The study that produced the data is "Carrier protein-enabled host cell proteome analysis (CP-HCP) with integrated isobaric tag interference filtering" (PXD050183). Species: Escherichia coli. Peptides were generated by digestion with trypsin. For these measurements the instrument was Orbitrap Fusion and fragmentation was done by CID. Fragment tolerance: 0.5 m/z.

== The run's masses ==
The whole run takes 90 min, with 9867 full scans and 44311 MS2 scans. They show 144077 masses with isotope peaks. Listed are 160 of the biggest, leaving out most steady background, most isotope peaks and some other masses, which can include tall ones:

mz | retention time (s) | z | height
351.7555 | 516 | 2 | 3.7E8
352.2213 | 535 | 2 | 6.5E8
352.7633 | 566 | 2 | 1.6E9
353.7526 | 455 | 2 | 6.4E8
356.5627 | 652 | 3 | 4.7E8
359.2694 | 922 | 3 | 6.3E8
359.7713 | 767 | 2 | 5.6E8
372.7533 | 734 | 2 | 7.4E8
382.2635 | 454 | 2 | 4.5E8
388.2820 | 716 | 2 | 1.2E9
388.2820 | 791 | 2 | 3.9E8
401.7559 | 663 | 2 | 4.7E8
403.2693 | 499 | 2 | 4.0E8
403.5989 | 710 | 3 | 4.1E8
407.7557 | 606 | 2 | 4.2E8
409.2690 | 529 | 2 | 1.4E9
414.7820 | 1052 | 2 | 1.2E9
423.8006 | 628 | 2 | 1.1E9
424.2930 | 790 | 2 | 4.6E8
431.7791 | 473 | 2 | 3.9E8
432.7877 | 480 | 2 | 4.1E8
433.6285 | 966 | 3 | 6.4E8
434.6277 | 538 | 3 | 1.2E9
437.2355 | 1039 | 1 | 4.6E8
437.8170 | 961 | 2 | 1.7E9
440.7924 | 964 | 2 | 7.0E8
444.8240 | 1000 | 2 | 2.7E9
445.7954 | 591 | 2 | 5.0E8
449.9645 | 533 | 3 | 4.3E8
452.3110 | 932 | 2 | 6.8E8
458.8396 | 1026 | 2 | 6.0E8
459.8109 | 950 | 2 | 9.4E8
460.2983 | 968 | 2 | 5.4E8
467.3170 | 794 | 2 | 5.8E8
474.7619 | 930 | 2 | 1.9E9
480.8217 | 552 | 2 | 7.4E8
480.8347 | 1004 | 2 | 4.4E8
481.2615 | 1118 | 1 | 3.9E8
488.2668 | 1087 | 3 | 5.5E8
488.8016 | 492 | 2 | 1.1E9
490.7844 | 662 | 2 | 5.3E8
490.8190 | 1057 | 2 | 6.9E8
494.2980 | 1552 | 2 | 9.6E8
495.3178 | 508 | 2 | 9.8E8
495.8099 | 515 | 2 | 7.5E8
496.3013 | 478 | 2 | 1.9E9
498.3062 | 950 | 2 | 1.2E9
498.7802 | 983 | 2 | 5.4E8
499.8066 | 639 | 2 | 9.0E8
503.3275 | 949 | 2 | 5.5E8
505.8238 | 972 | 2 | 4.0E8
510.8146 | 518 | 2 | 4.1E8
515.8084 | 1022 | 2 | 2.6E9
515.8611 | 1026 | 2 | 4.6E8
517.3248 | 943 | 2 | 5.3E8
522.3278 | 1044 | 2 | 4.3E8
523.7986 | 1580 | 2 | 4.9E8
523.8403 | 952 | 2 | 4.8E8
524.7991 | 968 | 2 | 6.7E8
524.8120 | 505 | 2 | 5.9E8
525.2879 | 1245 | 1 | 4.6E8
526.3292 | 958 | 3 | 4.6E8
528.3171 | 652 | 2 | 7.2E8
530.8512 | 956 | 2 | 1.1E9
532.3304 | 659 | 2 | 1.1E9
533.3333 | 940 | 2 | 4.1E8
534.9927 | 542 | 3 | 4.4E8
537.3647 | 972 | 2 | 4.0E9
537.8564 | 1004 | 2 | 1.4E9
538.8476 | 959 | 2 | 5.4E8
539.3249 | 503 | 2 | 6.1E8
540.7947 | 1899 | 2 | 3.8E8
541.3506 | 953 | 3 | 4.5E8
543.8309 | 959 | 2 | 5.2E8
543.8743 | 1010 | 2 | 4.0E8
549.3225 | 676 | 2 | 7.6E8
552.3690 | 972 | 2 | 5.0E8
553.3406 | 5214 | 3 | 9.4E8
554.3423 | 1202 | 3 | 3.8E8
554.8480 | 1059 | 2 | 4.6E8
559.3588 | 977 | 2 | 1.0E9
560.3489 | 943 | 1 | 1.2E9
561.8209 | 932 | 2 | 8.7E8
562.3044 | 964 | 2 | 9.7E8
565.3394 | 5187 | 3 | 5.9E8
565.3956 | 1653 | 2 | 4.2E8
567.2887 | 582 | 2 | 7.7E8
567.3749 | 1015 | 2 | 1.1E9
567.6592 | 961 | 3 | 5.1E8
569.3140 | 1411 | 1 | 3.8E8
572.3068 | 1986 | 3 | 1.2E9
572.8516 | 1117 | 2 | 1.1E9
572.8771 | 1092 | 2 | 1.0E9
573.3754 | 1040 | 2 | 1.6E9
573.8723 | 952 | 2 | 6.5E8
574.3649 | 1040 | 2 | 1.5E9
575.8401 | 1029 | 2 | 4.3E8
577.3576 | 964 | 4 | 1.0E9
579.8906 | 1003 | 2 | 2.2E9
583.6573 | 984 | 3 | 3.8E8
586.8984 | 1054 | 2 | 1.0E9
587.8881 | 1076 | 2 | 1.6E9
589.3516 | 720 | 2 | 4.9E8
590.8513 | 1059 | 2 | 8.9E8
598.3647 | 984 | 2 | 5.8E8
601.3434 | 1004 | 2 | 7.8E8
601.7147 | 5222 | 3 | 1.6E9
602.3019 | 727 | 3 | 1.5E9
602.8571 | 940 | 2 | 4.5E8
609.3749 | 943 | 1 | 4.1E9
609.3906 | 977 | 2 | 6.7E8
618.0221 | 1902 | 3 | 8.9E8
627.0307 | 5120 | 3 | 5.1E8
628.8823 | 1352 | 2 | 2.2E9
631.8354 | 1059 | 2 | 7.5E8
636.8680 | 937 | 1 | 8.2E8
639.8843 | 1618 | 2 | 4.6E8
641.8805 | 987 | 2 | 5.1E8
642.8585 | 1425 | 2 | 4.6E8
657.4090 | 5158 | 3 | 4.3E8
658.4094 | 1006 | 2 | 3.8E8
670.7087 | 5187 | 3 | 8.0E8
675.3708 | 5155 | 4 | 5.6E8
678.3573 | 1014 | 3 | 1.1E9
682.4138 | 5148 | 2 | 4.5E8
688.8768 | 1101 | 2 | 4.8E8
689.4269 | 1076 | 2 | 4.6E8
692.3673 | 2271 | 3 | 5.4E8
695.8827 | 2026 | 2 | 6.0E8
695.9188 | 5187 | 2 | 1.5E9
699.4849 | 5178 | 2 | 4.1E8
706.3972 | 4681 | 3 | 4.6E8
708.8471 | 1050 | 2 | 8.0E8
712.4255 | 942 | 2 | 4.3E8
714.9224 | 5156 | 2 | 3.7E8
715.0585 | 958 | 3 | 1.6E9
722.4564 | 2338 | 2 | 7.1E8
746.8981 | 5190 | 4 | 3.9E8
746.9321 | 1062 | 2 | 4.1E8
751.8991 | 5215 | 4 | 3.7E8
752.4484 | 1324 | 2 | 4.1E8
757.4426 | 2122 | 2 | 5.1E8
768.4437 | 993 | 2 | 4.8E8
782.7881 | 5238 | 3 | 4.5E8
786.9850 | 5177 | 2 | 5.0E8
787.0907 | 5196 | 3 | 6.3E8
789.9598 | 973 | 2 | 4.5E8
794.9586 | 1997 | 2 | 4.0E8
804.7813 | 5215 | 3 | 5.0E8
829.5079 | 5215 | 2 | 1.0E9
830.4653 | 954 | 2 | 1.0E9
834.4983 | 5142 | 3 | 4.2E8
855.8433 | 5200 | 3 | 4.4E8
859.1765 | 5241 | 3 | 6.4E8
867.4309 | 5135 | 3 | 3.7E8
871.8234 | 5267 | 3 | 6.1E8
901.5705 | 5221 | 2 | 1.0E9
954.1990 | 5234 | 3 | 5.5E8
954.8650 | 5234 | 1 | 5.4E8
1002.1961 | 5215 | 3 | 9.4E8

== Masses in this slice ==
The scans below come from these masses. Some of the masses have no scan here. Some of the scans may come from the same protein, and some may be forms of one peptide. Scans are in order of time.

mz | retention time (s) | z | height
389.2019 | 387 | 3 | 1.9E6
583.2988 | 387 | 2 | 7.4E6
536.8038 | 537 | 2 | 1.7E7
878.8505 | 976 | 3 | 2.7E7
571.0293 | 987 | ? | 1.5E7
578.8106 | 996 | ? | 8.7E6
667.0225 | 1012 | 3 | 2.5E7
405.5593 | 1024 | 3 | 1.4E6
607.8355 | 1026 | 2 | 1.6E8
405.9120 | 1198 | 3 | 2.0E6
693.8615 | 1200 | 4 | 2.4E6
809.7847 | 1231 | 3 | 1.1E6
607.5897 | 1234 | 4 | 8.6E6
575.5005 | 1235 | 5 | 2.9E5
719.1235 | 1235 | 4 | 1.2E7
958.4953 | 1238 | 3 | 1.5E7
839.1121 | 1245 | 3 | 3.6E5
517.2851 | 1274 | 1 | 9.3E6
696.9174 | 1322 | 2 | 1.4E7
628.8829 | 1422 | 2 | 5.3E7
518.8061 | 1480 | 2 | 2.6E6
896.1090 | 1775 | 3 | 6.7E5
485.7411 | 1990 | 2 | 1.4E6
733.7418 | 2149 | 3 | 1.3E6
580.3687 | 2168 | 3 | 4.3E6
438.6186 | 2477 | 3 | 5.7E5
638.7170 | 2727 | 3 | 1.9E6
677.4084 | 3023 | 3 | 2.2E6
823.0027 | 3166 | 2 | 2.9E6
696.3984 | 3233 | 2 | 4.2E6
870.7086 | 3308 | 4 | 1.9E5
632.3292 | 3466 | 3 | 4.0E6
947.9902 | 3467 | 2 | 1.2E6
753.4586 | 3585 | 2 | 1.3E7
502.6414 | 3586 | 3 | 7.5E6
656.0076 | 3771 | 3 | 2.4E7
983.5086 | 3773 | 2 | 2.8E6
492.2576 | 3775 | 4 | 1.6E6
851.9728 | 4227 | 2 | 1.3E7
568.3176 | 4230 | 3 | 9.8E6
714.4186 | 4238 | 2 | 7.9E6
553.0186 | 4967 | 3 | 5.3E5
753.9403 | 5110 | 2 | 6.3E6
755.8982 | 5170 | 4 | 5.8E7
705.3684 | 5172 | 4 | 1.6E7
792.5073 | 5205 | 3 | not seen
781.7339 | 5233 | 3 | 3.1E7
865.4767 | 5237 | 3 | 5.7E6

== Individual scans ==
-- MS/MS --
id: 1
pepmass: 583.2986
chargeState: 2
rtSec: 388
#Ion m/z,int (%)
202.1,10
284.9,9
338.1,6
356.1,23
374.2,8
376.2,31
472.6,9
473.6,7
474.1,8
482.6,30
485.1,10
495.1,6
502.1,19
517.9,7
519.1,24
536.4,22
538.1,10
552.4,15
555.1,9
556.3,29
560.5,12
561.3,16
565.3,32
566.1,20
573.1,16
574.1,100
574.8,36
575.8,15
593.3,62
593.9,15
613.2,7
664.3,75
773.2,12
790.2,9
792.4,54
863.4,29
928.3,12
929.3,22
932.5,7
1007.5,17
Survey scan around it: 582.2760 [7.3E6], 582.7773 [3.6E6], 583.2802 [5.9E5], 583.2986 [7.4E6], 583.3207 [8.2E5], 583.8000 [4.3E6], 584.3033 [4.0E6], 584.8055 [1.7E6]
Ion assignments:
* 376.2 = y1+
* 536.4 = y2+
* 593.3 = y3+
* 664.3 = y4+
* 792.4 = y5+
* 863.4 = y6+
* 482.6 = y7++
* 202.1 = b2+
* 374.2 = b4+
* 502.1 = b5+
* 573.1 = b6+
* 790.2 = b8+
* 356.1 = b4-H2O+
* 485.1 = b5-NH3+
* 556.3 = b6-NH3+
* 613.2 = b7-NH3+
* 773.2 = b8-NH3+
* 574.1 = precursor-H2O++
Interpretation: NSTAQAGC[+57.0215]K[+229.1629]
P(correct): 99%
From: Selenide, water dikinase (selD, P16456)

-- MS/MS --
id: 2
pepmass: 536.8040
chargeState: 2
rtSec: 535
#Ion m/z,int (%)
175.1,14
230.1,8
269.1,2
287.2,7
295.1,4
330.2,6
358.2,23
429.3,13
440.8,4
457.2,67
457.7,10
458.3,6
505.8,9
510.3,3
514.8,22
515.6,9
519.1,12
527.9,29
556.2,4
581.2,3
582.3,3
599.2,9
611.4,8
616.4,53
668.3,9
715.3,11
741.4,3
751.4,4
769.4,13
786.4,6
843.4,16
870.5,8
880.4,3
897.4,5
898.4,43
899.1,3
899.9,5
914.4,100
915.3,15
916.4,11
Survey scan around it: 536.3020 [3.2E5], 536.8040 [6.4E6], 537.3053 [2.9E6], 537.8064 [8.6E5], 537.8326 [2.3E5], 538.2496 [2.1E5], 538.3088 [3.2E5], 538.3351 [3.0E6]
Ion assignments:
* 175.1 = y1+
* 519.1 = y5+
* 616.4 = y6+
* 715.3 = y7+
* 786.4 = y8+
* 287.2 = b1+
* 358.2 = b2+
* 457.2 = b3+
* 611.4 = b5+
* 668.3 = b6+
* 769.4 = b7+
* 898.4 = b8+
* 599.2 = y6-NH3+
* 751.4 = b7-H2O+
* 880.4 = b8-H2O+
* 330.2 = a2+
* 429.3 = a3+
* 741.4 = a7+
* 870.5 = a8+
* 527.9 = precursor-H2O++
Interpretation: [+229.1629]-GAVPGGTER
P(correct): 99%
From: Selenide, water dikinase (selD, P16456)

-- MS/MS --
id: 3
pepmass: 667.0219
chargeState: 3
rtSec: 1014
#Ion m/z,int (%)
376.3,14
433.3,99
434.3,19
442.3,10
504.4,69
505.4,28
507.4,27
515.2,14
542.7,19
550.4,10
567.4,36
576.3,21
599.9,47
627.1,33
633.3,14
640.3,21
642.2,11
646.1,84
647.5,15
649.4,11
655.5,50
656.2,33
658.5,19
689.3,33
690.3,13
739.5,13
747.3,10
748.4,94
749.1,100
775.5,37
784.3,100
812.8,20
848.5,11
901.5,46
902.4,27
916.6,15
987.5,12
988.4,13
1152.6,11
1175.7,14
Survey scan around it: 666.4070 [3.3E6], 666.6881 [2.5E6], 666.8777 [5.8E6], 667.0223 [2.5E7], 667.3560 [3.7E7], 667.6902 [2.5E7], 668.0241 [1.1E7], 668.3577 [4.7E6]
Ion assignments:
* 376.3 = y1+
* 433.3 = y2+
* 504.4 = y3+
* 633.3 = y4+
* 747.3 = y5+
* 848.5 = y6+
* 515.2 = b3+
* 901.5 = b7+
* 988.4 = b8+
* 576.3 = b9++
* 627.1 = b10++
* 748.4 = b12++
* 784.3 = b13++
* 812.8 = b14++
* 442.3 = b7-H2O++
* 567.4 = b9-H2O++
* 739.5 = b12-H2O++
* 434.3 = y2+ isotope
* 505.4 = y3+ isotope
* 902.4 = b7+ isotope
Interpretation: [+229.1629]-DAVN[+0.9840]GTISYTNEAGK[+229.1629]
P(correct): 90%
From: Malate synthase A (aceB, P08997)

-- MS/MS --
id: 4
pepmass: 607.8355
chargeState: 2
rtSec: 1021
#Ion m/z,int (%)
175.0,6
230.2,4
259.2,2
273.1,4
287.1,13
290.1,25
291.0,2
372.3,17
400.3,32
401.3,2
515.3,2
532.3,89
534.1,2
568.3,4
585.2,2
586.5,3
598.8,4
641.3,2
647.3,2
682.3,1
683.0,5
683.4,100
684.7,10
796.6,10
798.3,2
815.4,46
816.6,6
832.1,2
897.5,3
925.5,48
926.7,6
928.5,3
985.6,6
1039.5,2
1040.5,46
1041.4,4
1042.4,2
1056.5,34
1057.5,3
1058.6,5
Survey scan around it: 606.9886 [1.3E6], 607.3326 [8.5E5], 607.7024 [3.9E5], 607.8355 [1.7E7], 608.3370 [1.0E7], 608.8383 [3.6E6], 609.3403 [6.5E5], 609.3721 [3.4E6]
Ion assignments:
* 175.0 = y1+
* 290.1 = y2+
* 532.3 = y4+
* 815.4 = y7+
* 928.5 = y8+
* 287.1 = b1+
* 400.3 = b2+
* 568.3 = b4+
* 683.4 = b5+
* 796.6 = b6+
* 925.5 = b7+
* 1040.5 = b8+
* 273.1 = y2-NH3+
* 798.3 = y7-NH3+
* 259.2 = a1+
* 372.3 = a2+
* 897.5 = a7+
* 598.8 = precursor-H2O++
* 401.3 = b2+ isotope
* 926.7 = b7+ isotope
* 1041.4 = b8+ isotope
Interpretation: [+229.1629]-GIPADLEDR
P(correct): 99%
From: Malate synthase A (aceB, P08997)

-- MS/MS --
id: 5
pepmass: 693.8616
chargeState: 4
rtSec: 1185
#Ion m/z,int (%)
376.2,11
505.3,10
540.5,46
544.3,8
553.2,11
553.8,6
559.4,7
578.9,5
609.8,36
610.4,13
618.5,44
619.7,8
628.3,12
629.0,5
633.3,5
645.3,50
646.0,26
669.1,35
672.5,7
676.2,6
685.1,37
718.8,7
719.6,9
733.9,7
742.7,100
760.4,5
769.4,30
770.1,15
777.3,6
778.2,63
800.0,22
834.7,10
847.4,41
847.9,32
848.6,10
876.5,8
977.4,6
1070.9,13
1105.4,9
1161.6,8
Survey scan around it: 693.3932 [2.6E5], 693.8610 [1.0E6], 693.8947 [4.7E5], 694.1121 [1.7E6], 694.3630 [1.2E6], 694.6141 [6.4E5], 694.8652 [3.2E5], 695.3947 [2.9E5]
Ion assignments:
* 376.2 = y1+
* 505.3 = y2+
* 633.3 = y3+
* 540.5 = y7++
* 618.5 = y8++
* 669.1 = y9++
* 742.7 = y10++
* 778.2 = y11++
* 834.7 = y12++
* 760.4 = b5+
* 1105.4 = b8+
* 553.2 = b8++
* 645.3 = b10++
* 718.8 = b11++
* 769.4 = b12++
* 847.4 = b13++
* 977.4 = b15++
* 1070.9 = b17++
Interpretation: [+229.1629]-EQATTTDELAFTRPYGEQEK[+229.1629]
P(correct): 99%
From: Malate synthase A (aceB, P08997)

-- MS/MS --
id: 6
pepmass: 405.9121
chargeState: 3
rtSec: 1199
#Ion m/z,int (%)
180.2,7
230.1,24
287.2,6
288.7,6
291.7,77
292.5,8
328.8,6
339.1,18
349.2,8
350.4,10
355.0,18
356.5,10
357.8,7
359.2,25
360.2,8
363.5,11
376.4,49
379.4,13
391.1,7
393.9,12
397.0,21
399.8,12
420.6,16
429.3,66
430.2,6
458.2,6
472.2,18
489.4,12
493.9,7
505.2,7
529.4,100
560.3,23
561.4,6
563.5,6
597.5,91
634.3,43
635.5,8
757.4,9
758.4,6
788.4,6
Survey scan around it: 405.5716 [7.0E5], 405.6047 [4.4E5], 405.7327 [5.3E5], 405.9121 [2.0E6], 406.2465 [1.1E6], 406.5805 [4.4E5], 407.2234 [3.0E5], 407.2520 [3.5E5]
Ion assignments:
* 376.4 = y1+
* 429.3 = y6++
* 359.2 = b1+
* 458.2 = b2+
* 529.4 = b3+
* 230.1 = y4+++ or b2++
* 420.6 = b6++ or y6-H2O++
* 360.2 = b1+ isotope
Interpretation: [+229.1629]-EVASSHK[+229.1629]
P(correct): 40%
From: Cyanate transport protein CynX (cynX, P17583), if the peptide is right

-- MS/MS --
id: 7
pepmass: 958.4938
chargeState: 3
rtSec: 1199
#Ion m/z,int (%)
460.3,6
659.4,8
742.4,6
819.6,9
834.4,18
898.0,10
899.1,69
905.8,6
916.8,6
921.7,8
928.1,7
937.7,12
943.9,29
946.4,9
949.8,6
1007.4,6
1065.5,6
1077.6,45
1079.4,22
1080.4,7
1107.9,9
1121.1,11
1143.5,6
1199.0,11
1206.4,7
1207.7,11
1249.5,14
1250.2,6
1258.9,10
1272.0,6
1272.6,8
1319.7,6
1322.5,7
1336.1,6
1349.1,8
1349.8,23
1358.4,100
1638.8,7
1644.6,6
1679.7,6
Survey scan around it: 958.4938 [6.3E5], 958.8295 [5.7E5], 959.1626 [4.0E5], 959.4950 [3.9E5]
Relative to scan 5, the neutral mass is about 101.04 Da heavier. The peaks in common include that scan's y12++. Moved by the same mass, divided by the ion's charge: that scan's b8+ to 1206.4 (b9+ here), b13++ to 898.0 (b14++ here), b17++ to 1121.1 (b18++ here).
Ion assignments:
* 819.6 = y5+
* 1079.4 = y7+
* 834.4 = y12++
* 899.1 = y13++
* 1007.4 = y15++
* 1107.9 = y17++
* 1143.5 = y18++
* 1207.7 = y19++
* 1272.0 = y20++
* 460.3 = b2+
* 659.4 = b4+
* 1077.6 = b8+
* 1206.4 = b9+
* 1638.8 = b13+
* 898.0 = b14++
* 946.4 = b15++
* 1121.1 = b18++
* 1249.5 = b20++
* 937.7 = b15-H2O++
* 1199.0 = y19-H2O++ or y19-NH3++
* 1080.4 = y7+ isotope
Interpretation: [+229.1629]-TEQATTTDELAFTRPYGEQEK[+229.1629]
P(correct): 99%
From: Malate synthase A (aceB, P08997)

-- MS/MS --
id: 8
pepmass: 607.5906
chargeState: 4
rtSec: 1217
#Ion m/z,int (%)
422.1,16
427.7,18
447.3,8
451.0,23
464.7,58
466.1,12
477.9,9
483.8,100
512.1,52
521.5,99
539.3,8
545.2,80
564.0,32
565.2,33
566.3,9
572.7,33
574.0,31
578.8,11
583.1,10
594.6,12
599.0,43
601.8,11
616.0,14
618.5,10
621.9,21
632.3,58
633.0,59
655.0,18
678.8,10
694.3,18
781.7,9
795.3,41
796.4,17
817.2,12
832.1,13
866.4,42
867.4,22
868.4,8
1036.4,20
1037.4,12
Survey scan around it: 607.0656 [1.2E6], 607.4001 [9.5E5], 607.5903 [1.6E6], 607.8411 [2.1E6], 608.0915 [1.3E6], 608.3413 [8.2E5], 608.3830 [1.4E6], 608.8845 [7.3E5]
Ion assignments:
* 466.1 = y3+
* 565.2 = y4+
* 694.3 = y5+
* 795.3 = y6+
* 866.4 = y7+
* 1036.4 = y9+
* 583.1 = y10++
* 451.0 = b4++
* 564.0 = b6++
* 464.7 = b8+++
* 483.8 = b9+++
* 781.7 = b10++
* 521.5 = b10+++
* 817.2 = b11++
* 545.2 = b11+++
* 578.8 = b12+++
* 621.9 = b13+++
* 655.0 = b14+++
* 566.3 = y4+ isotope
* 796.4 = y6+ isotope
* 867.4 = y7+ isotope
* 1037.4 = y9+ isotope
Interpretation: [+229.1629]-SLLK[+229.1629]PEHQGLATEVMC[+57.0215]R
P(correct): 99%
From: Selenide, water dikinase (selD, P16456)

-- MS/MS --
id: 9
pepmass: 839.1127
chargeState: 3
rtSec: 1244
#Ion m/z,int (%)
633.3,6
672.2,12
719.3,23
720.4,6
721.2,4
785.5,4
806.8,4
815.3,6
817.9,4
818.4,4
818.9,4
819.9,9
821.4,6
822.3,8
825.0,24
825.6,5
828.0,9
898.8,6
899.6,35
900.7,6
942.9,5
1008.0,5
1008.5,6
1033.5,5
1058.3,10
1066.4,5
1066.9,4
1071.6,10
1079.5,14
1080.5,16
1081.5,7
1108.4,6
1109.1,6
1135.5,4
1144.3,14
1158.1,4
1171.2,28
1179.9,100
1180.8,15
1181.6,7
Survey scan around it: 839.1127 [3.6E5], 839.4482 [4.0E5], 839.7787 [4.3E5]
Ion assignments:
* 633.3 = y3+
* 1079.5 = y7+
* 719.3 = b5+
* 720.4 = b5+ isotope
Interpretation: [+229.1629]-ATTTDELAFTRPYGEQEK[+229.1629]
P(correct): 40%
From: Malate synthase A (aceB, P08997), if the peptide is right

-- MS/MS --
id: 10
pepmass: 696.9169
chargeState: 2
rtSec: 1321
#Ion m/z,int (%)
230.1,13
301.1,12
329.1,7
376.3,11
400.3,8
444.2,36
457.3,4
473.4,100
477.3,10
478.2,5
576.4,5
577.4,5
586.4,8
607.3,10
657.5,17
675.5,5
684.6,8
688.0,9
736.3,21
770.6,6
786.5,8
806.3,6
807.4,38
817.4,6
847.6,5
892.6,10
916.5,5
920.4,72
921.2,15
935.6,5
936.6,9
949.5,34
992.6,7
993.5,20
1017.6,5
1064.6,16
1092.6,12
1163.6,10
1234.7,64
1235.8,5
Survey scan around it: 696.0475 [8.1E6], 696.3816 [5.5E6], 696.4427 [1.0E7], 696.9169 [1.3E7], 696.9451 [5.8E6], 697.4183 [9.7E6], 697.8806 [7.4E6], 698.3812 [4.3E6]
Ion assignments:
* 376.3 = y1+
* 473.4 = y2+
* 586.4 = y3+
* 657.5 = y4+
* 786.5 = y5+
* 949.5 = y6+
* 1064.6 = y7+
* 444.2 = b2+
* 607.3 = b3+
* 736.3 = b4+
* 807.4 = b5+
* 920.4 = b6+
* 1017.6 = b7+
* 301.1 = a1+
* 688.0 = precursor-H2O++
Interpretation: [+229.1629]-VDYEAIPK[+229.1629]
P(correct): 99%
From: Selenide, water dikinase (selD, P16456)

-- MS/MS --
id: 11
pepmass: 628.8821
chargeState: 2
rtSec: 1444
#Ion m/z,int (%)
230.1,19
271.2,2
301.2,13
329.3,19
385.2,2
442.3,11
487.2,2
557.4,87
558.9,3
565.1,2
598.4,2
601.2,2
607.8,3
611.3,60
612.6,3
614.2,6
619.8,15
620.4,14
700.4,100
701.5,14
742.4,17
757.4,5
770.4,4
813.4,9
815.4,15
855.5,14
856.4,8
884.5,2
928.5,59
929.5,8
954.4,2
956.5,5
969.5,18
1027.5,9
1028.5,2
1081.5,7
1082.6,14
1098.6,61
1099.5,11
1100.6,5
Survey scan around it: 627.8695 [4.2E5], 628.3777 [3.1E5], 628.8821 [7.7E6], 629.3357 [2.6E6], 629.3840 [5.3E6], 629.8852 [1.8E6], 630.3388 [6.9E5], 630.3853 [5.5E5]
Ion assignments:
* 700.4 = y6+
* 815.4 = y7+
* 928.5 = y8+
* 329.3 = b1+
* 442.3 = b2+
* 557.4 = b3+
* 614.2 = b4+
* 742.4 = b5+
* 855.5 = b6+
* 969.5 = b7+
* 1082.6 = b8+
* 271.2 = y2-NH3+
* 385.2 = y3-NH3+
* 301.2 = a1+
* 619.8 = precursor-H2O++
* 701.5 = y6+ isotope
* 856.4 = b6+ isotope
* 929.5 = y8+ isotope
Interpretation: [+229.1629]-VIDGQINLR
P(correct): 99%
From: Malate synthase A (aceB, P08997)

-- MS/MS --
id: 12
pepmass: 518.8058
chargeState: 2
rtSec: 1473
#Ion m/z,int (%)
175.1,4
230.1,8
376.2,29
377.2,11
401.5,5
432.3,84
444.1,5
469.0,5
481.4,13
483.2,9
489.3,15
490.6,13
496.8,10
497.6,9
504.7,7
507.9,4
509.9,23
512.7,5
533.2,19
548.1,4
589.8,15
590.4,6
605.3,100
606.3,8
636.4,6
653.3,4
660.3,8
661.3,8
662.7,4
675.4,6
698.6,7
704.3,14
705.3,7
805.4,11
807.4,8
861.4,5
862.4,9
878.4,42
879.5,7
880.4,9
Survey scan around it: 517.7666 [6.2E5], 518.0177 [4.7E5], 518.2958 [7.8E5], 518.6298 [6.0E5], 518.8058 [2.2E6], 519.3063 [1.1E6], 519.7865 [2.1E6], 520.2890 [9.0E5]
Ion assignments:
* 175.1 = y1+
* 432.3 = y4+
* 660.3 = y6+
* 377.2 = b1+
* 605.3 = b3+
* 704.3 = b4+
* 805.4 = b5+
* 862.4 = b6+
* 509.9 = precursor-H2O++
* 606.3 = b3+ isotope
* 705.3 = b4+ isotope
Interpretation: [+229.1629]-FLDVTGR
P(correct): 98%
From: cAMP-activated global transcriptional regulator CRP (crp, P0ACK0)

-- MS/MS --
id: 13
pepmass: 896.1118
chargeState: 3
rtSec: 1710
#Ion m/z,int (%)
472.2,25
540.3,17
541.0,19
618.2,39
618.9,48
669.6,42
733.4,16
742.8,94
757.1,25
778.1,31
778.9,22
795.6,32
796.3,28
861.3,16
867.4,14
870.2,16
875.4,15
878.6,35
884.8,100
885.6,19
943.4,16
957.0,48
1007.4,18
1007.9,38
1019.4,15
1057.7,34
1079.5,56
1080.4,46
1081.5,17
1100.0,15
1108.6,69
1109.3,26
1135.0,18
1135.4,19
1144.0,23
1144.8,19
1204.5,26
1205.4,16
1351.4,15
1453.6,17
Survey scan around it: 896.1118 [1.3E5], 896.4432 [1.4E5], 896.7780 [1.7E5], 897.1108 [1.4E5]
Against scan 7, the neutral mass is about 187.15 Da lighter. Shared peaks include that scan's y7+ and y15++. Shifted by that mass: that scan's b4+ to 472.2, b9+ to 1019.4.
Ion assignments:
* 1079.5 = y7+
* 540.3 = y7++
* 742.8 = y10++
* 778.1 = y11++
* 957.0 = y14++
* 1007.4 = y15++
* 1057.7 = y16++
* 1144.0 = y18++
* 472.2 = b4+
* 1019.4 = b9+
* 795.6 = b14-H2O++
* 1080.4 = y7+ isotope
Interpretation: [+42.0106]-TEQATTTDELAFTRPYGEQEK[+229.1629]
P(correct): 99%
From: Malate synthase A (aceB, P08997)

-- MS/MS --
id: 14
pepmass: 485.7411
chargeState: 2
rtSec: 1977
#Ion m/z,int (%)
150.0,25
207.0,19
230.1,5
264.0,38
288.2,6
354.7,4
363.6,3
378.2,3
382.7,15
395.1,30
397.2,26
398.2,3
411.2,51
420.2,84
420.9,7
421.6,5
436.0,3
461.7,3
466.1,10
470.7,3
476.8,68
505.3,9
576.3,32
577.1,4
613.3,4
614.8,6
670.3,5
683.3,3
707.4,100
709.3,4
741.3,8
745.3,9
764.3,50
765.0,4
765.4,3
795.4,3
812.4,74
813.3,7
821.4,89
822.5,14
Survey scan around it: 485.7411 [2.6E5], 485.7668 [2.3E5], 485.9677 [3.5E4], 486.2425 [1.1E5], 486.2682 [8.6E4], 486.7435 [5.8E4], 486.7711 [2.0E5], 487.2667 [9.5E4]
Ion assignments:
* 150.0 = y1+
* 207.0 = y2+
* 264.0 = y3+
* 395.1 = y4+
* 466.1 = y5+
* 613.3 = y6+
* 505.3 = b3+
* 576.3 = b4+
* 707.4 = b5+
* 764.3 = b6+
* 821.4 = b7+
* 476.8 = precursor-H2O++
* 577.1 = b4+ isotope
* 822.5 = b7+ isotope
Interpretation: [+229.1629]-GAFAMGGM
P(correct): 99%
From: Malate synthase A (aceB, P08997)

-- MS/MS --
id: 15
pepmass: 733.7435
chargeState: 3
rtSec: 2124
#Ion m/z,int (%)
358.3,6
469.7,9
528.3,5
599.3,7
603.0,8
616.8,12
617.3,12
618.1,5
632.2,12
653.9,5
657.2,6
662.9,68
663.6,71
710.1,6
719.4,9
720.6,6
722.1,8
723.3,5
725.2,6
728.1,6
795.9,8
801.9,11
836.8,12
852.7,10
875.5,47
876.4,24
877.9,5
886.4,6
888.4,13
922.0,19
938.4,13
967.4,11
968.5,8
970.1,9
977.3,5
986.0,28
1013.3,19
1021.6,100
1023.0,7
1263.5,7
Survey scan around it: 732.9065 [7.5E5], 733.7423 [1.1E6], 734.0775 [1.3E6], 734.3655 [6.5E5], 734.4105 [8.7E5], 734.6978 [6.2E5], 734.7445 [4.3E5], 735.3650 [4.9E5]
Ion assignments:
* 967.4 = y8+
* 662.9 = y9++
* 836.8 = y12++
* 886.4 = y13++
* 922.0 = y14++
* 358.3 = b1+
* 528.3 = b3+
* 875.5 = b6+
* 616.8 = b7++
* 852.7 = b11++
* 888.4 = b12++
* 1013.3 = b14++
* 653.9 = y9-H2O++
* 876.4 = b6+ isotope
* 968.5 = y8+ isotope
Interpretation: [+229.1629]-QAVTMDK[+229.1629]PFLNAYSR
P(correct): 99%
From: Malate synthase A (aceB, P08997)

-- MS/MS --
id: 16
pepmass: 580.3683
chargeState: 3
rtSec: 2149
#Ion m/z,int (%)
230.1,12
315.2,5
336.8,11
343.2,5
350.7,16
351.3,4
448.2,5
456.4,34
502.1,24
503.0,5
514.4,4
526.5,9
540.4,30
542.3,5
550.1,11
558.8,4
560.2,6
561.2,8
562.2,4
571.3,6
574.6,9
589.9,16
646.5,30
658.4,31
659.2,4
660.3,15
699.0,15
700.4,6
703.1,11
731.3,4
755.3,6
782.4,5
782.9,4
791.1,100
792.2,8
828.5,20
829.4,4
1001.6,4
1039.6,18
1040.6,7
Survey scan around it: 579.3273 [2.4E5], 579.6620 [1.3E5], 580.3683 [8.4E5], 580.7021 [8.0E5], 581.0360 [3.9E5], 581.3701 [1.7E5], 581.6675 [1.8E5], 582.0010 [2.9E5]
Ion assignments:
* 448.2 = y3+
* 561.2 = y4+
* 660.3 = y5+
* 731.3 = y6+
* 828.5 = y7+
* 1039.6 = y9+
* 699.0 = y10++
* 343.2 = b1+
* 700.4 = b2+
* 350.7 = b2++
* 456.4 = b4++
* 540.4 = b6++
* 589.9 = b7++
* 646.5 = b8++
* 703.1 = b9++
* 782.9 = b10++
* 315.2 = a1+
* 574.6 = precursor-H2O+++
* 562.2 = y4+ isotope
* 829.4 = y7+ isotope
* 1040.6 = y9+ isotope
Interpretation: [+229.1629]-LK[+229.1629]PNPAVLIC[+57.0215]R
P(correct): 99%
From: Malate synthase A (aceB, P08997)

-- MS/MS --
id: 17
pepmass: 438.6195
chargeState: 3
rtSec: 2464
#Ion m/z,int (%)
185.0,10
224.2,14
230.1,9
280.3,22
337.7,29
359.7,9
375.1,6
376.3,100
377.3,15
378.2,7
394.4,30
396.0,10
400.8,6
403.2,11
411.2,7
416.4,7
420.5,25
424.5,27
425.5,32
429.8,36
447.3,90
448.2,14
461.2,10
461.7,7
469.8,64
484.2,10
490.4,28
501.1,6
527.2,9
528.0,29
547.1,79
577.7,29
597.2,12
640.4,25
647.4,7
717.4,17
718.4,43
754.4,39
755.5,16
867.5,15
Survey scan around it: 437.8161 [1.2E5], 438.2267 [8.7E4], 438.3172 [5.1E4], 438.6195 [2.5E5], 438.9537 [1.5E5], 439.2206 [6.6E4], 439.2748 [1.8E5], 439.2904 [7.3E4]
Ion assignments:
* 376.3 = y1+
* 447.3 = y2+
* 224.2 = y2++
* 337.7 = y4++
* 394.4 = y5++
* 501.1 = y7++
* 185.0 = b2+
* 527.2 = b5+
* 640.4 = b6+
* 754.4 = b7+
* 867.5 = b8+
* 469.8 = b9++
* 425.5 = b8-H2O++
* 377.3 = y1+ isotope
* 448.2 = y2+ isotope
* 755.5 = b7+ isotope
Interpretation: IAQTLLNLAK[+229.1629]
P(correct): 99%
From: cAMP-activated global transcriptional regulator CRP (crp, P0ACK0)

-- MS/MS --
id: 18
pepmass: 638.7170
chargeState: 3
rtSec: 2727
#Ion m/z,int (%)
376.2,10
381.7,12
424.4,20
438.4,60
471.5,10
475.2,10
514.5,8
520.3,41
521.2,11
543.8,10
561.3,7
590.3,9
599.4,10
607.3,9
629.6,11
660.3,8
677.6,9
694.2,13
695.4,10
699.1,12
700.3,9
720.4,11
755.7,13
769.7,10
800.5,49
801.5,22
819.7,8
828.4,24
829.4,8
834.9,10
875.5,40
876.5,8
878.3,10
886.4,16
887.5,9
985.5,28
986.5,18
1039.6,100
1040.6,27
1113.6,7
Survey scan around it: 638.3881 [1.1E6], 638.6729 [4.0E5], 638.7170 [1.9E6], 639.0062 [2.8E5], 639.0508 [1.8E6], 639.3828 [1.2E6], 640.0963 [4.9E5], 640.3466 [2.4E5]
Compared with scan 16, the neutral mass is about 175.05 Da heavier. Shared peaks include that scan's y4+, y5+, y7+, y9+ and y10++. Shifted by that mass, divided by the ion's charge: scan 16's b2+ to 875.5 (b5+ here), b2++ to 438.4 (b5++ here), b4++ to 543.8 (b7++ here), b7++ to 677.6 (b10++ here).
Ion assignments:
* 561.3 = y4+
* 660.3 = y5+
* 828.4 = y7+
* 471.5 = y8++
* 1039.6 = y9+
* 520.3 = y9++
* 699.1 = y10++
* 755.7 = y11++
* 819.7 = y12++
* 875.5 = b5+
* 438.4 = b5++
* 543.8 = b7++
* 677.6 = b10++
* 829.4 = y7+ isotope
* 876.5 = b5+ isotope
* 1040.6 = y9+ isotope
Interpretation: IYQLK[+229.1629]PNPAVLIC[+57.0215]R
P(correct): 99%
From: Malate synthase A (aceB, P08997)

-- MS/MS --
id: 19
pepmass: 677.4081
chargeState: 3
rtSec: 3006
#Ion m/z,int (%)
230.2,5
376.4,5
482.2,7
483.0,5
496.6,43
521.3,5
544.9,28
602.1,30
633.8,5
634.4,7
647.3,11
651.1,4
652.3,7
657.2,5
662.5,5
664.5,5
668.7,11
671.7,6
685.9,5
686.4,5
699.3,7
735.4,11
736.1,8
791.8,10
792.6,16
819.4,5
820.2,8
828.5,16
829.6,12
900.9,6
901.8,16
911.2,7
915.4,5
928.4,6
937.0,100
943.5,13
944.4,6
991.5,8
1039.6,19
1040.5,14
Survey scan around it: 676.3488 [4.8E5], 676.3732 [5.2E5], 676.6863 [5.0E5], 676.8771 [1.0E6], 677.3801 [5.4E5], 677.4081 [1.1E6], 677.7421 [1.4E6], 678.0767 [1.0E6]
Compared with scan 18, this peptide measures about 116.07 Da heavier. Shared peaks include that scan's y7+, y9+ and y12++. Shifted by that mass, divided by the ion's charge: that scan's b5+ to 991.5 (b4+ here), b5++ to 496.6 (b4++ here), b7++ to 602.1 (b6++ here), b10++ to 735.4 (b9++ here).
Ion assignments:
* 828.5 = y7+
* 1039.6 = y9+
* 819.4 = y12++
* 521.3 = b2+
* 634.4 = b3+
* 991.5 = b4+
* 496.6 = b4++
* 544.9 = b5++
* 602.1 = b6++
* 685.9 = b8++
* 735.4 = b9++
* 791.8 = b10++
* 1040.5 = y9+ isotope
Interpretation: [+229.1629]-YQLK[+229.1629]PNPAVLIC[+57.0215]R
P(correct): 99%
From: Malate synthase A (aceB, P08997)

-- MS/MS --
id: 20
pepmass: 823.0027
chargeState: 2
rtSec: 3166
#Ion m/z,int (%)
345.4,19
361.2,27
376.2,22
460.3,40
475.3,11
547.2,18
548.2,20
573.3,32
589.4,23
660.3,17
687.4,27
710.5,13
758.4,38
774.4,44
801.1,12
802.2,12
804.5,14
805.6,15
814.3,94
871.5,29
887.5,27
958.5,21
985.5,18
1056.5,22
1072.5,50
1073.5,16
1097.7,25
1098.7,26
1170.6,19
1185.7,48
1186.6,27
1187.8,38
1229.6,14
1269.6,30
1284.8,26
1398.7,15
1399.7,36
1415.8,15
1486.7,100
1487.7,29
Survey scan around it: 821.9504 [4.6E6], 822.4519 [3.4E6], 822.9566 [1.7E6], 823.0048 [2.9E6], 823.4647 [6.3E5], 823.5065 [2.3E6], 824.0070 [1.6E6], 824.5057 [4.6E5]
Ion assignments:
* 376.2 = y1+
* 475.3 = y2+
* 589.4 = y3+
* 660.3 = y4+
* 774.4 = y5+
* 887.5 = y6+
* 958.5 = y7+
* 1072.5 = y8+
* 1185.7 = y9+
* 1284.8 = y10+
* 361.2 = b1+
* 460.3 = b2+
* 573.3 = b3+
* 687.4 = b4+
* 758.4 = b5+
* 871.5 = b6+
* 985.5 = b7+
* 1056.5 = b8+
* 1170.6 = b9+
* 1269.6 = b10+
* 814.3 = precursor-H2O++
* 1073.5 = y8+ isotope
* 1186.6 = y9+ isotope
Interpretation: [+229.1629]-MVINALNANVK[+229.1629]
P(correct): 99%
From: Malate synthase A (aceB, P08997)

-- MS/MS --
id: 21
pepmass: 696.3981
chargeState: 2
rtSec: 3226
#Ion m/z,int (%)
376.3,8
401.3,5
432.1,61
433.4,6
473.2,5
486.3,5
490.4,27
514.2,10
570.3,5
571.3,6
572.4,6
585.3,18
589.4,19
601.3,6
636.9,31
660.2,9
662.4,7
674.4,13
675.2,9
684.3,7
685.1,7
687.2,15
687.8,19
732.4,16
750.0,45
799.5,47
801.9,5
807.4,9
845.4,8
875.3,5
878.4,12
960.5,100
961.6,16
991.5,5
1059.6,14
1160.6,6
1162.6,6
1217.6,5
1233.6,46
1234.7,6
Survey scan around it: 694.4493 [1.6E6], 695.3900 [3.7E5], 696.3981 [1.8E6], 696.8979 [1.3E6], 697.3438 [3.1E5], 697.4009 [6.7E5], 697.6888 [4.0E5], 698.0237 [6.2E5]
Relative to scan 12, this peptide measures about 355.18 Da heavier. The peaks in common include that scan's y4+ and y6+. Moved by the same mass: scan 12's b1+ to 732.4 (b5+ here), b3+ to 960.5 (b7+ here), b4+ to 1059.6 (b8+ here), b5+ to 1160.6 (b9+ here), b6+ to 1217.6 (b10+ here).
Ion assignments:
* 432.1 = y4+
* 660.2 = y6+
* 807.4 = y7+
* 878.4 = y8+
* 991.5 = y9+
* 401.3 = b2+
* 514.2 = b3+
* 585.3 = b4+
* 732.4 = b5+
* 845.4 = b6+
* 960.5 = b7+
* 1059.6 = b8+
* 1160.6 = b9+
* 1217.6 = b10+
* 486.3 = a3+
* 687.2 = precursor-H2O++
* 961.6 = b7+ isotope
Interpretation: [+229.1629]-GNLAFLDVTGR
P(correct): 99%
From: cAMP-activated global transcriptional regulator CRP (crp, P0ACK0)

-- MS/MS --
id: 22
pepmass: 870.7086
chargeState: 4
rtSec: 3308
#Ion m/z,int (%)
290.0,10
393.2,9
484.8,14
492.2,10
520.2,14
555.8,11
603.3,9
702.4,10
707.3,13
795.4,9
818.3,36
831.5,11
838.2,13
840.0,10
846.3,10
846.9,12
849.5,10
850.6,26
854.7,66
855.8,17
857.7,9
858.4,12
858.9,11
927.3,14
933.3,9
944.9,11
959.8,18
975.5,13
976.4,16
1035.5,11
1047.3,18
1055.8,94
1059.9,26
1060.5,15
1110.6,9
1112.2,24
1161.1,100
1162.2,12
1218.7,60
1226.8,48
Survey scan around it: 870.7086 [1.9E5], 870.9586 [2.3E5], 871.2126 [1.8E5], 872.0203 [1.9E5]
Ion assignments:
* 603.3 = y3+
* 702.4 = y4+
* 1055.8 = y14++
* 1112.2 = y15++
* 707.3 = b5+
* 1110.6 = b10+
* 846.3 = b20+++
Interpretation: [+229.1629]-GAFAMGGM[+15.9949]AAFIPSK[+229.1629]DEEHNNQVLNK[+229.1629]
P(correct): 80%
Alternatives: [+229.1629]-GAFAM[+15.9949]GGMAAFIPSK[+229.1629]DEEHNNQVLNK[+229.1629], 10%
From: Malate synthase A (aceB, P08997)

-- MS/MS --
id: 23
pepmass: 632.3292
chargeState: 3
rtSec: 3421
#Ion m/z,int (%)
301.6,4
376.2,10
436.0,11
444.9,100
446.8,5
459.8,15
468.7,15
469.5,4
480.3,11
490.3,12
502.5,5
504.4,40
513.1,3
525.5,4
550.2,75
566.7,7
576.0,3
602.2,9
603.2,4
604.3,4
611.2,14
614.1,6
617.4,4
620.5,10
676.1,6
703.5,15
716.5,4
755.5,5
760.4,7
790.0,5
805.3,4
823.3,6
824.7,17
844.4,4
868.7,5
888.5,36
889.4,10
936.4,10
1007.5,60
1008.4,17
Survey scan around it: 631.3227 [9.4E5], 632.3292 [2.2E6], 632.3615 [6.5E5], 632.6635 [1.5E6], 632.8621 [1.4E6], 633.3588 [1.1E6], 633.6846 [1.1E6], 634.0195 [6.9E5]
Ion assignments:
* 376.2 = y1+
* 490.3 = y2+
* 888.5 = y5+
* 444.9 = y5++
* 480.3 = y6++
* 823.3 = b5+
* 936.4 = b6+
* 468.7 = b6++
* 1007.5 = b7+
* 504.4 = b7++
* 703.5 = b10++
* 760.4 = b11++
* 805.3 = b5-H2O+
* 459.8 = b6-H2O++
* 889.4 = y5+ isotope
* 1008.4 = b7+ isotope
Interpretation: [+229.1629]-DFEDSLAPDWNK[+229.1629]
P(correct): 99%
From: Malate synthase A (aceB, P08997)

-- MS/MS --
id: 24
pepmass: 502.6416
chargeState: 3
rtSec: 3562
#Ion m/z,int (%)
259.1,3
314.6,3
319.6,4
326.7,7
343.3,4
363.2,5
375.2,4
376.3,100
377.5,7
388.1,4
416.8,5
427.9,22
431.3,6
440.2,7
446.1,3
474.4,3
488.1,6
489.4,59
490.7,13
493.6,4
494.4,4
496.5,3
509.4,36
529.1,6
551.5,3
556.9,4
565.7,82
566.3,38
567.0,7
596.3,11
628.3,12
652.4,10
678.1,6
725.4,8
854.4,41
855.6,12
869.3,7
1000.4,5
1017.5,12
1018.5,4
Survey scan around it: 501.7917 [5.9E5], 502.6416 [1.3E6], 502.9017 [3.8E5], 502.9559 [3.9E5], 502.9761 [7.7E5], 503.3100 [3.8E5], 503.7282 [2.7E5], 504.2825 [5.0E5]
Ion assignments:
* 376.3 = y1+
* 489.4 = y2+
* 652.4 = y3+
* 326.7 = y3++
* 343.3 = b1+
* 440.2 = b2+
* 596.3 = b4+
* 725.4 = b5+
* 363.2 = b5++
* 854.4 = b6+
* 427.9 = b6++
* 1017.5 = b7+
* 509.4 = b7++
* 565.7 = b8++
* 556.9 = b8-H2O++
* 377.5 = y1+ isotope
* 1018.5 = b7+ isotope
Interpretation: [+229.1629]-LPGVEEYIK[+229.1629]
P(correct): 99%
From: Selenide, water dikinase (selD, P16456)

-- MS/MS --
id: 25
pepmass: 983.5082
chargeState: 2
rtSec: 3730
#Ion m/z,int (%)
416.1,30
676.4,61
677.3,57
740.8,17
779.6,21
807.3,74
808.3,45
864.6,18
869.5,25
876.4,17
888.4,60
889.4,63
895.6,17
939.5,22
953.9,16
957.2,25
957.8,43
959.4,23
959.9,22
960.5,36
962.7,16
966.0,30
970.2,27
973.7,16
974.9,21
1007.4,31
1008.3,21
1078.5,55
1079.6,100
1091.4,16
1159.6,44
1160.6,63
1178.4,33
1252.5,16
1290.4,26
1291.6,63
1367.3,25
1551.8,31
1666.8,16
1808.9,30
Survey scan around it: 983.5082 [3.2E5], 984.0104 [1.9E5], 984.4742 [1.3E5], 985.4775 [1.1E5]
Against scan 23, this peptide measures about 71.04 Da heavier. Recurring here: that scan's y5+. Shifted by that mass: scan 23's b6+ to 1007.4 (b7+ here), b7+ to 1078.5 (b8+ here).
Ion assignments:
* 676.4 = y3+
* 888.4 = y5+
* 959.4 = y6+
* 1159.6 = y8+
* 416.1 = b2+
* 807.3 = b5+
* 1007.4 = b7+
* 1078.5 = b8+
* 1290.4 = b10+
* 876.4 = b6-H2O+
* 808.3 = b5+ isotope
* 1008.3 = b7+ isotope
Interpretation: [+229.1629]-ADFEDSLAPDWNK[+229.1629]
P(correct): 85%
From: Malate synthase A (aceB, P08997)

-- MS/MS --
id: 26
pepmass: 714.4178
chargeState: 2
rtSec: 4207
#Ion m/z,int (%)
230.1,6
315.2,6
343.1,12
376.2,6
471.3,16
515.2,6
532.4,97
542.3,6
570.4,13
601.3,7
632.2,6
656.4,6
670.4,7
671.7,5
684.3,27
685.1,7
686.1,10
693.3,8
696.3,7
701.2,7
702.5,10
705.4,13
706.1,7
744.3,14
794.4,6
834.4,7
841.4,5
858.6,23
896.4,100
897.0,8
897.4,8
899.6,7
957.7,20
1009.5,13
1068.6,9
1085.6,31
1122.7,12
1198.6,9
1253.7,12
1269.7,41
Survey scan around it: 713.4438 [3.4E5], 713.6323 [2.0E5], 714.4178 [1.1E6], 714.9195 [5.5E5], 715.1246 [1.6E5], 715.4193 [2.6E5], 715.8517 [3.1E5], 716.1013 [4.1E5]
Ion assignments:
* 532.4 = y4+
* 744.3 = y6+
* 858.6 = y7+
* 957.7 = y8+
* 1085.6 = y9+
* 343.1 = b1+
* 471.3 = b2+
* 570.4 = b3+
* 684.3 = b4+
* 896.4 = b6+
* 1009.5 = b7+
* 1122.7 = b8+
* 1253.7 = b9+
* 515.2 = y4-NH3+
* 841.4 = y7-NH3+
* 1068.6 = y9-NH3+
* 315.2 = a1+
* 542.3 = a3+
* 656.4 = a4+
* 705.4 = precursor-H2O++
Interpretation: [+229.1629]-IQVNPDILMR
P(correct): 99%
From: cAMP-activated global transcriptional regulator CRP (crp, P0ACK0)

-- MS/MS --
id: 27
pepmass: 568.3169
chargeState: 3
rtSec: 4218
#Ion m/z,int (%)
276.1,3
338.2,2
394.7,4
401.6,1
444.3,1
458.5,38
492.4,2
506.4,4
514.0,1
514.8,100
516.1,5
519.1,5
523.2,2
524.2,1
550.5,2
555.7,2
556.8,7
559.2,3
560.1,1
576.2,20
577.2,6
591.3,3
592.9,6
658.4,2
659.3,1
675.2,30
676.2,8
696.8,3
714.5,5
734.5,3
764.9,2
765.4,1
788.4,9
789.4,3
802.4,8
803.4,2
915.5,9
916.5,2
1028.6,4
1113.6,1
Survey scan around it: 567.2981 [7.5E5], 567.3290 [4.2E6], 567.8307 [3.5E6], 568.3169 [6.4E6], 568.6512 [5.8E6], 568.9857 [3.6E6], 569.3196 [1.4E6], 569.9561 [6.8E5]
Ion assignments:
* 276.1 = y2+
* 519.1 = y4+
* 576.2 = y5+
* 675.2 = y6+
* 788.4 = y7+
* 394.7 = y7++
* 556.8 = y10++
* 591.3 = b3+
* 802.4 = b5+
* 915.5 = b6+
* 458.5 = b6++
* 1028.6 = b7+
* 514.8 = b7++
* 592.9 = b9++
* 714.5 = b11++
* 764.9 = b12++
* 559.2 = y5-NH3+
* 560.1 = y5-NH3+ isotope
* 577.2 = y5+ isotope
* 676.2 = y6+ isotope
* 789.4 = y7+ isotope
* 803.4 = b5+ isotope
* 916.5 = b6+ isotope
Interpretation: [+229.1629]-FVDPNLLVGNETR
P(correct): 99%
From: Selenide, water dikinase (selD, P16456)

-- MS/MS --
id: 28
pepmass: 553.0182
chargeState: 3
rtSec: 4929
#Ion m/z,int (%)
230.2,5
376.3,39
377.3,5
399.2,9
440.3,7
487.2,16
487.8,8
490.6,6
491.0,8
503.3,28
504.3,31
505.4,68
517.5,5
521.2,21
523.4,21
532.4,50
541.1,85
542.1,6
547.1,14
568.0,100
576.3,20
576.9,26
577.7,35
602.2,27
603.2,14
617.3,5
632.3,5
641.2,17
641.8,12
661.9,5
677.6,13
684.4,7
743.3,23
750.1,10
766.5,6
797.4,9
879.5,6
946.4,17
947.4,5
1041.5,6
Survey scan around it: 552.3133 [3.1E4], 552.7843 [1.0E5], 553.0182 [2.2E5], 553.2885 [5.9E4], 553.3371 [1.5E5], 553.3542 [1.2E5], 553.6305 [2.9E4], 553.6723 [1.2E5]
Ion assignments:
* 376.3 = y1+
* 505.4 = y2+
* 576.3 = y3+
* 677.6 = y4+
* 766.5 = b6+
* 879.5 = b7+
* 491.0 = b8++
* 541.1 = b9++
* 576.9 = b10++
* 641.2 = b11++
* 532.4 = b9-H2O++
* 568.0 = b10-H2O++
* 547.1 = precursor-H2O+++
* 377.3 = y1+ isotope
Interpretation: [+229.1629]-PLGIGVLTTAEK[+229.1629]
P(correct): 99%
From: Selenide, water dikinase (selD, P16456)

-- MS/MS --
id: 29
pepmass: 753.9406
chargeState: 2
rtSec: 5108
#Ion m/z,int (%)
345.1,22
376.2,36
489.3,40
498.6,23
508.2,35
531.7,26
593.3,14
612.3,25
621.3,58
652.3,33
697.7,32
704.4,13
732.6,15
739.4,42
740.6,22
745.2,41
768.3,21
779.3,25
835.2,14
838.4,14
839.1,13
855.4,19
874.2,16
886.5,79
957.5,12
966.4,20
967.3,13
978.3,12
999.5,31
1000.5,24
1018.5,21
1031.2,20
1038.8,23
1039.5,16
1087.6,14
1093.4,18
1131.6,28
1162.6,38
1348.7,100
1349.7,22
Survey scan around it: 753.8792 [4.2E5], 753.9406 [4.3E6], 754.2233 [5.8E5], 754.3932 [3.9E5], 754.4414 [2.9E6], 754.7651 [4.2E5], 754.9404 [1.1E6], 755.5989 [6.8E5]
Ion assignments:
* 376.2 = y1+
* 489.3 = y2+
* 652.3 = y3+
* 739.4 = y4+
* 886.5 = y5+
* 999.5 = y6+
* 1162.6 = y7+
* 345.1 = b1+
* 508.2 = b2+
* 621.3 = b3+
* 768.3 = b4+
* 855.4 = b5+
* 1018.5 = b6+
* 1131.6 = b7+
* 593.3 = a3+
* 745.2 = precursor-H2O++
Interpretation: [+229.1629]-DYIFSYIK[+229.1629]
P(correct): 99%
From: Malate synthase A (aceB, P08997)

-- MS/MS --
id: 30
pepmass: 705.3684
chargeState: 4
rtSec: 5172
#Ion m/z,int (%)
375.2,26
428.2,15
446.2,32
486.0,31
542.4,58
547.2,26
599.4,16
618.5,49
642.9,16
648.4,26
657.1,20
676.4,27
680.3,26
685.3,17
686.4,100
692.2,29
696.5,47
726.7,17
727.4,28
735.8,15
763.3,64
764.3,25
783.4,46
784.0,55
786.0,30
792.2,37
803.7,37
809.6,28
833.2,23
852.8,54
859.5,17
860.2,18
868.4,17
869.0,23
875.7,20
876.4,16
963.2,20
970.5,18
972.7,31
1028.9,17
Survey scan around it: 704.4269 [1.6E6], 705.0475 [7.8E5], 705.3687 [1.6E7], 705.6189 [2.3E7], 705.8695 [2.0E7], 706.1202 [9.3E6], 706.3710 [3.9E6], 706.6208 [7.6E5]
Ion assignments:
* 375.2 = y3+
* 446.2 = y4+
* 547.2 = y5+
* 676.4 = y6+
* 763.3 = y7+
* 876.4 = y8+
* 618.5 = y11++
* 868.4 = y16++
* 599.4 = b3+
* 727.4 = b4+
* 970.5 = b6+
* 735.8 = b11++
* 792.2 = b12++
* 783.4 = b12-H2O++
* 428.2 = y4-H2O+ or b5++
* 859.5 = y16-H2O++ or y8-NH3+
* 764.3 = y7+ isotope
Interpretation: [+229.1629]-IQQQQDIDNGTLPDFISETASIR
P(correct): 99%
From: Malate synthase A (aceB, P08997)

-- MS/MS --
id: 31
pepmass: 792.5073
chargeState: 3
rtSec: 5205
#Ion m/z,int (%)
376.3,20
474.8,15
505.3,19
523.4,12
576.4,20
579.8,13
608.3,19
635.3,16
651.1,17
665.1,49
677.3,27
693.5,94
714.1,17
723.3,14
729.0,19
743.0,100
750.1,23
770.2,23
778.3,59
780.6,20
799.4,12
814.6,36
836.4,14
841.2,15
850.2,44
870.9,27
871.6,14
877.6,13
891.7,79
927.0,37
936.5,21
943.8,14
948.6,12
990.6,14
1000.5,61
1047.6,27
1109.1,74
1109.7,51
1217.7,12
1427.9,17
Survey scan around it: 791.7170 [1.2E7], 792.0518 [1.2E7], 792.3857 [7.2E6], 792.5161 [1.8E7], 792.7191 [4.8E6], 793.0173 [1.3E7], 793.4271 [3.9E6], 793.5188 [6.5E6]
Relative to scan 28, this peptide measures about 718.47 Da heavier. Shared peaks include that scan's y1+, y2+, y3+ and y4+. Moved by the same mass, divided by the ion's charge: that scan's b8++ to 850.2 (b12++ here), b10++ to 936.5 (b14++ here).
Ion assignments:
* 376.3 = y1+
* 505.3 = y2+
* 576.4 = y3+
* 677.3 = y4+
* 778.3 = y5+
* 891.7 = y6+
* 990.6 = y7+
* 1047.6 = y8+
* 1217.7 = y10+
* 1427.9 = y12+
* 943.8 = y14++
* 948.6 = b4+
* 474.8 = b4++
* 523.4 = b5++
* 579.8 = b6++
* 608.3 = b7++
* 665.1 = b8++
* 693.5 = b9++
* 743.0 = b10++
* 799.4 = b11++
* 850.2 = b12++
* 936.5 = b14++
* 841.2 = b12-H2O++
* 927.0 = b14-H2O++
* 1000.5 = b15++ or y15++
Interpretation: [+229.1629]-FLTK[+229.1629]PLGIGVLTTAEK[+229.1629]
P(correct): 99%
From: Selenide, water dikinase (selD, P16456)

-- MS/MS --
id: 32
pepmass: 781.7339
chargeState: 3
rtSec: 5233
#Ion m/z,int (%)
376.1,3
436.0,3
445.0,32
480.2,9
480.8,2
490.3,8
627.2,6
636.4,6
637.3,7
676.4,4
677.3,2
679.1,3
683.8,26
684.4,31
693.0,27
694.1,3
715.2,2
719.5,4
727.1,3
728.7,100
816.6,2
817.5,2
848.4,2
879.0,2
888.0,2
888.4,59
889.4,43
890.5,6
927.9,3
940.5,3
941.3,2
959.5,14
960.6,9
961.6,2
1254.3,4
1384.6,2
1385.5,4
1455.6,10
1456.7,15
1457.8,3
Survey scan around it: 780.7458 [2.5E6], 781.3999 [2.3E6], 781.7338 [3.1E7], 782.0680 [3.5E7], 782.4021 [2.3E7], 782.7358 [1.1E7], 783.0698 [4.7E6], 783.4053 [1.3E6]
Relative to scan 25, the neutral mass is about 377.18 Da heavier. Shared peaks include that scan's y3+, y5+ and y6+. Shifted by that mass: that scan's b7+ to 1384.6 (b10+ here), b8+ to 1455.6 (b11+ here).
Ion assignments:
* 376.1 = y1+
* 490.3 = y2+
* 676.4 = y3+
* 888.4 = y5+
* 445.0 = y5++
* 959.5 = y6+
* 480.2 = y6++
* 940.5 = b6+
* 636.4 = b9++
* 1384.6 = b10+
* 693.0 = b10++
* 1455.6 = b11+
* 728.7 = b11++
* 927.9 = b14++
* 627.2 = b9-H2O++
* 683.8 = b10-H2O++
* 719.5 = b11-H2O++
* 889.4 = y5+ isotope
* 941.3 = b6+ isotope
* 960.6 = y6+ isotope
Interpretation: [+229.1629]-VFMADFEDSLAPDWNK[+229.1629]
P(correct): 90%
From: Malate synthase A (aceB, P08997)

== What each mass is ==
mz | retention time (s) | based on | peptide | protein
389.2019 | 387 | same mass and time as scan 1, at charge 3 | NSTAQAGC[+57.0215]K[+229.1629] | selD
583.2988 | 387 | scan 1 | NSTAQAGC[+57.0215]K[+229.1629] | selD
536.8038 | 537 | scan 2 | [+229.1629]-GAVPGGTER | selD
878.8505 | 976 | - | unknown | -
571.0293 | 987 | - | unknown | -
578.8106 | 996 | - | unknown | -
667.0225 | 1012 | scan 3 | [+229.1629]-DAVN[+0.9840]GTISYTNEAGK[+229.1629] | aceB
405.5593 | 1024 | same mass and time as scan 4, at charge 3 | [+229.1629]-GIPADLEDR | aceB
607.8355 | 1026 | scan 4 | [+229.1629]-GIPADLEDR | aceB
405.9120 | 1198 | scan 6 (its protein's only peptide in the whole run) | [+229.1629]-EVASSHK[+229.1629] (only a guess) | cynX, if the peptide is right (rests on one peptide)
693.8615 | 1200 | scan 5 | [+229.1629]-EQATTTDELAFTRPYGEQEK[+229.1629] | aceB
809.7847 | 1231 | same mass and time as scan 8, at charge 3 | [+229.1629]-SLLK[+229.1629]PEHQGLATEVMC[+57.0215]R | selD
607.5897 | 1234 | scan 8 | [+229.1629]-SLLK[+229.1629]PEHQGLATEVMC[+57.0215]R | selD
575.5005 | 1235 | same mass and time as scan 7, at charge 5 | [+229.1629]-TEQATTTDELAFTRPYGEQEK[+229.1629] | aceB
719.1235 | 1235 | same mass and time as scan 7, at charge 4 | [+229.1629]-TEQATTTDELAFTRPYGEQEK[+229.1629] | aceB
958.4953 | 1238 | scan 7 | [+229.1629]-TEQATTTDELAFTRPYGEQEK[+229.1629] | aceB
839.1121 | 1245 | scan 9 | [+229.1629]-ATTTDELAFTRPYGEQEK[+229.1629] (only a guess) | aceB, if the peptide is right
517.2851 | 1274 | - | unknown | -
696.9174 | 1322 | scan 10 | [+229.1629]-VDYEAIPK[+229.1629] | selD
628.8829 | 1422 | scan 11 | [+229.1629]-VIDGQINLR | aceB
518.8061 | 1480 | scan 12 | [+229.1629]-FLDVTGR | crp
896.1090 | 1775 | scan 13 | [+42.0106]-TEQATTTDELAFTRPYGEQEK[+229.1629] | aceB
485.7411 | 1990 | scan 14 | [+229.1629]-GAFAMGGM | aceB
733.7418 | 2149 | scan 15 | [+229.1629]-QAVTMDK[+229.1629]PFLNAYSR | aceB
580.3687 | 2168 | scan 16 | [+229.1629]-LK[+229.1629]PNPAVLIC[+57.0215]R | aceB
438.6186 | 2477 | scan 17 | IAQTLLNLAK[+229.1629] | crp
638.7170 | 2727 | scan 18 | IYQLK[+229.1629]PNPAVLIC[+57.0215]R | aceB
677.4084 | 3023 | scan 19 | [+229.1629]-YQLK[+229.1629]PNPAVLIC[+57.0215]R | aceB
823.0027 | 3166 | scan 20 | [+229.1629]-MVINALNANVK[+229.1629] | aceB
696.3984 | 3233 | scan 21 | [+229.1629]-GNLAFLDVTGR | crp
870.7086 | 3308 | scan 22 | [+229.1629]-GAFAMGGM[+15.9949]AAFIPSK[+229.1629]DEEHNNQVLNK[+229.1629] (site uncertain) | aceB
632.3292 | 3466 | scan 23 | [+229.1629]-DFEDSLAPDWNK[+229.1629] | aceB
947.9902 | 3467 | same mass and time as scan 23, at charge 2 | [+229.1629]-DFEDSLAPDWNK[+229.1629] | aceB
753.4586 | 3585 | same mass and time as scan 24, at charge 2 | [+229.1629]-LPGVEEYIK[+229.1629] | selD
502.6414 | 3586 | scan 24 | [+229.1629]-LPGVEEYIK[+229.1629] | selD
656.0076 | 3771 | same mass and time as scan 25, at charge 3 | [+229.1629]-ADFEDSLAPDWNK[+229.1629] | aceB
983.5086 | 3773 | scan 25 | [+229.1629]-ADFEDSLAPDWNK[+229.1629] | aceB
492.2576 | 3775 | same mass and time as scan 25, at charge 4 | [+229.1629]-ADFEDSLAPDWNK[+229.1629] | aceB
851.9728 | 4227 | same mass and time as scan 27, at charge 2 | [+229.1629]-FVDPNLLVGNETR | selD
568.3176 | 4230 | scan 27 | [+229.1629]-FVDPNLLVGNETR | selD
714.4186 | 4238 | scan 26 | [+229.1629]-IQVNPDILMR | crp
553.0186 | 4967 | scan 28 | [+229.1629]-PLGIGVLTTAEK[+229.1629] | selD
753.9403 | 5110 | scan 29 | [+229.1629]-DYIFSYIK[+229.1629] | aceB
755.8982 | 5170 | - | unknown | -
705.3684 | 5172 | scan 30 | [+229.1629]-IQQQQDIDNGTLPDFISETASIR | aceB
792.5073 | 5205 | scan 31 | [+229.1629]-FLTK[+229.1629]PLGIGVLTTAEK[+229.1629] | selD
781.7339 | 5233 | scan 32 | [+229.1629]-VFMADFEDSLAPDWNK[+229.1629] | aceB
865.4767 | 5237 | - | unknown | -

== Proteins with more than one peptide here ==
- Scans 1, 2, 8, 10, 24, 27, 28 and 31: 8 peptides of Selenide, water dikinase (selD, P16456). These scans cover residues 37-49, 165-173, 175-190, 192-208, 250-266 and 268-276 of its 347 residues.
- Scans 3, 4, 5, 7, 11, 13, 14, 15, 16, 18, 19, 20, 22, 23, 25, 29, 30 and 32: 17 peptides of Malate synthase A (aceB, P08997). These scans cover residues 2-22, 52-74, 82-90, 102-166, 278-285, 299-313 and 323-348 of its 533 residues. Scan 9 may belong here too.
- Scans 12, 17, 21 and 26: 4 peptides of cAMP-activated global transcriptional regulator CRP (crp, P0ACK0). These scans cover residues 107-116 and 133-153 of its 210 residues.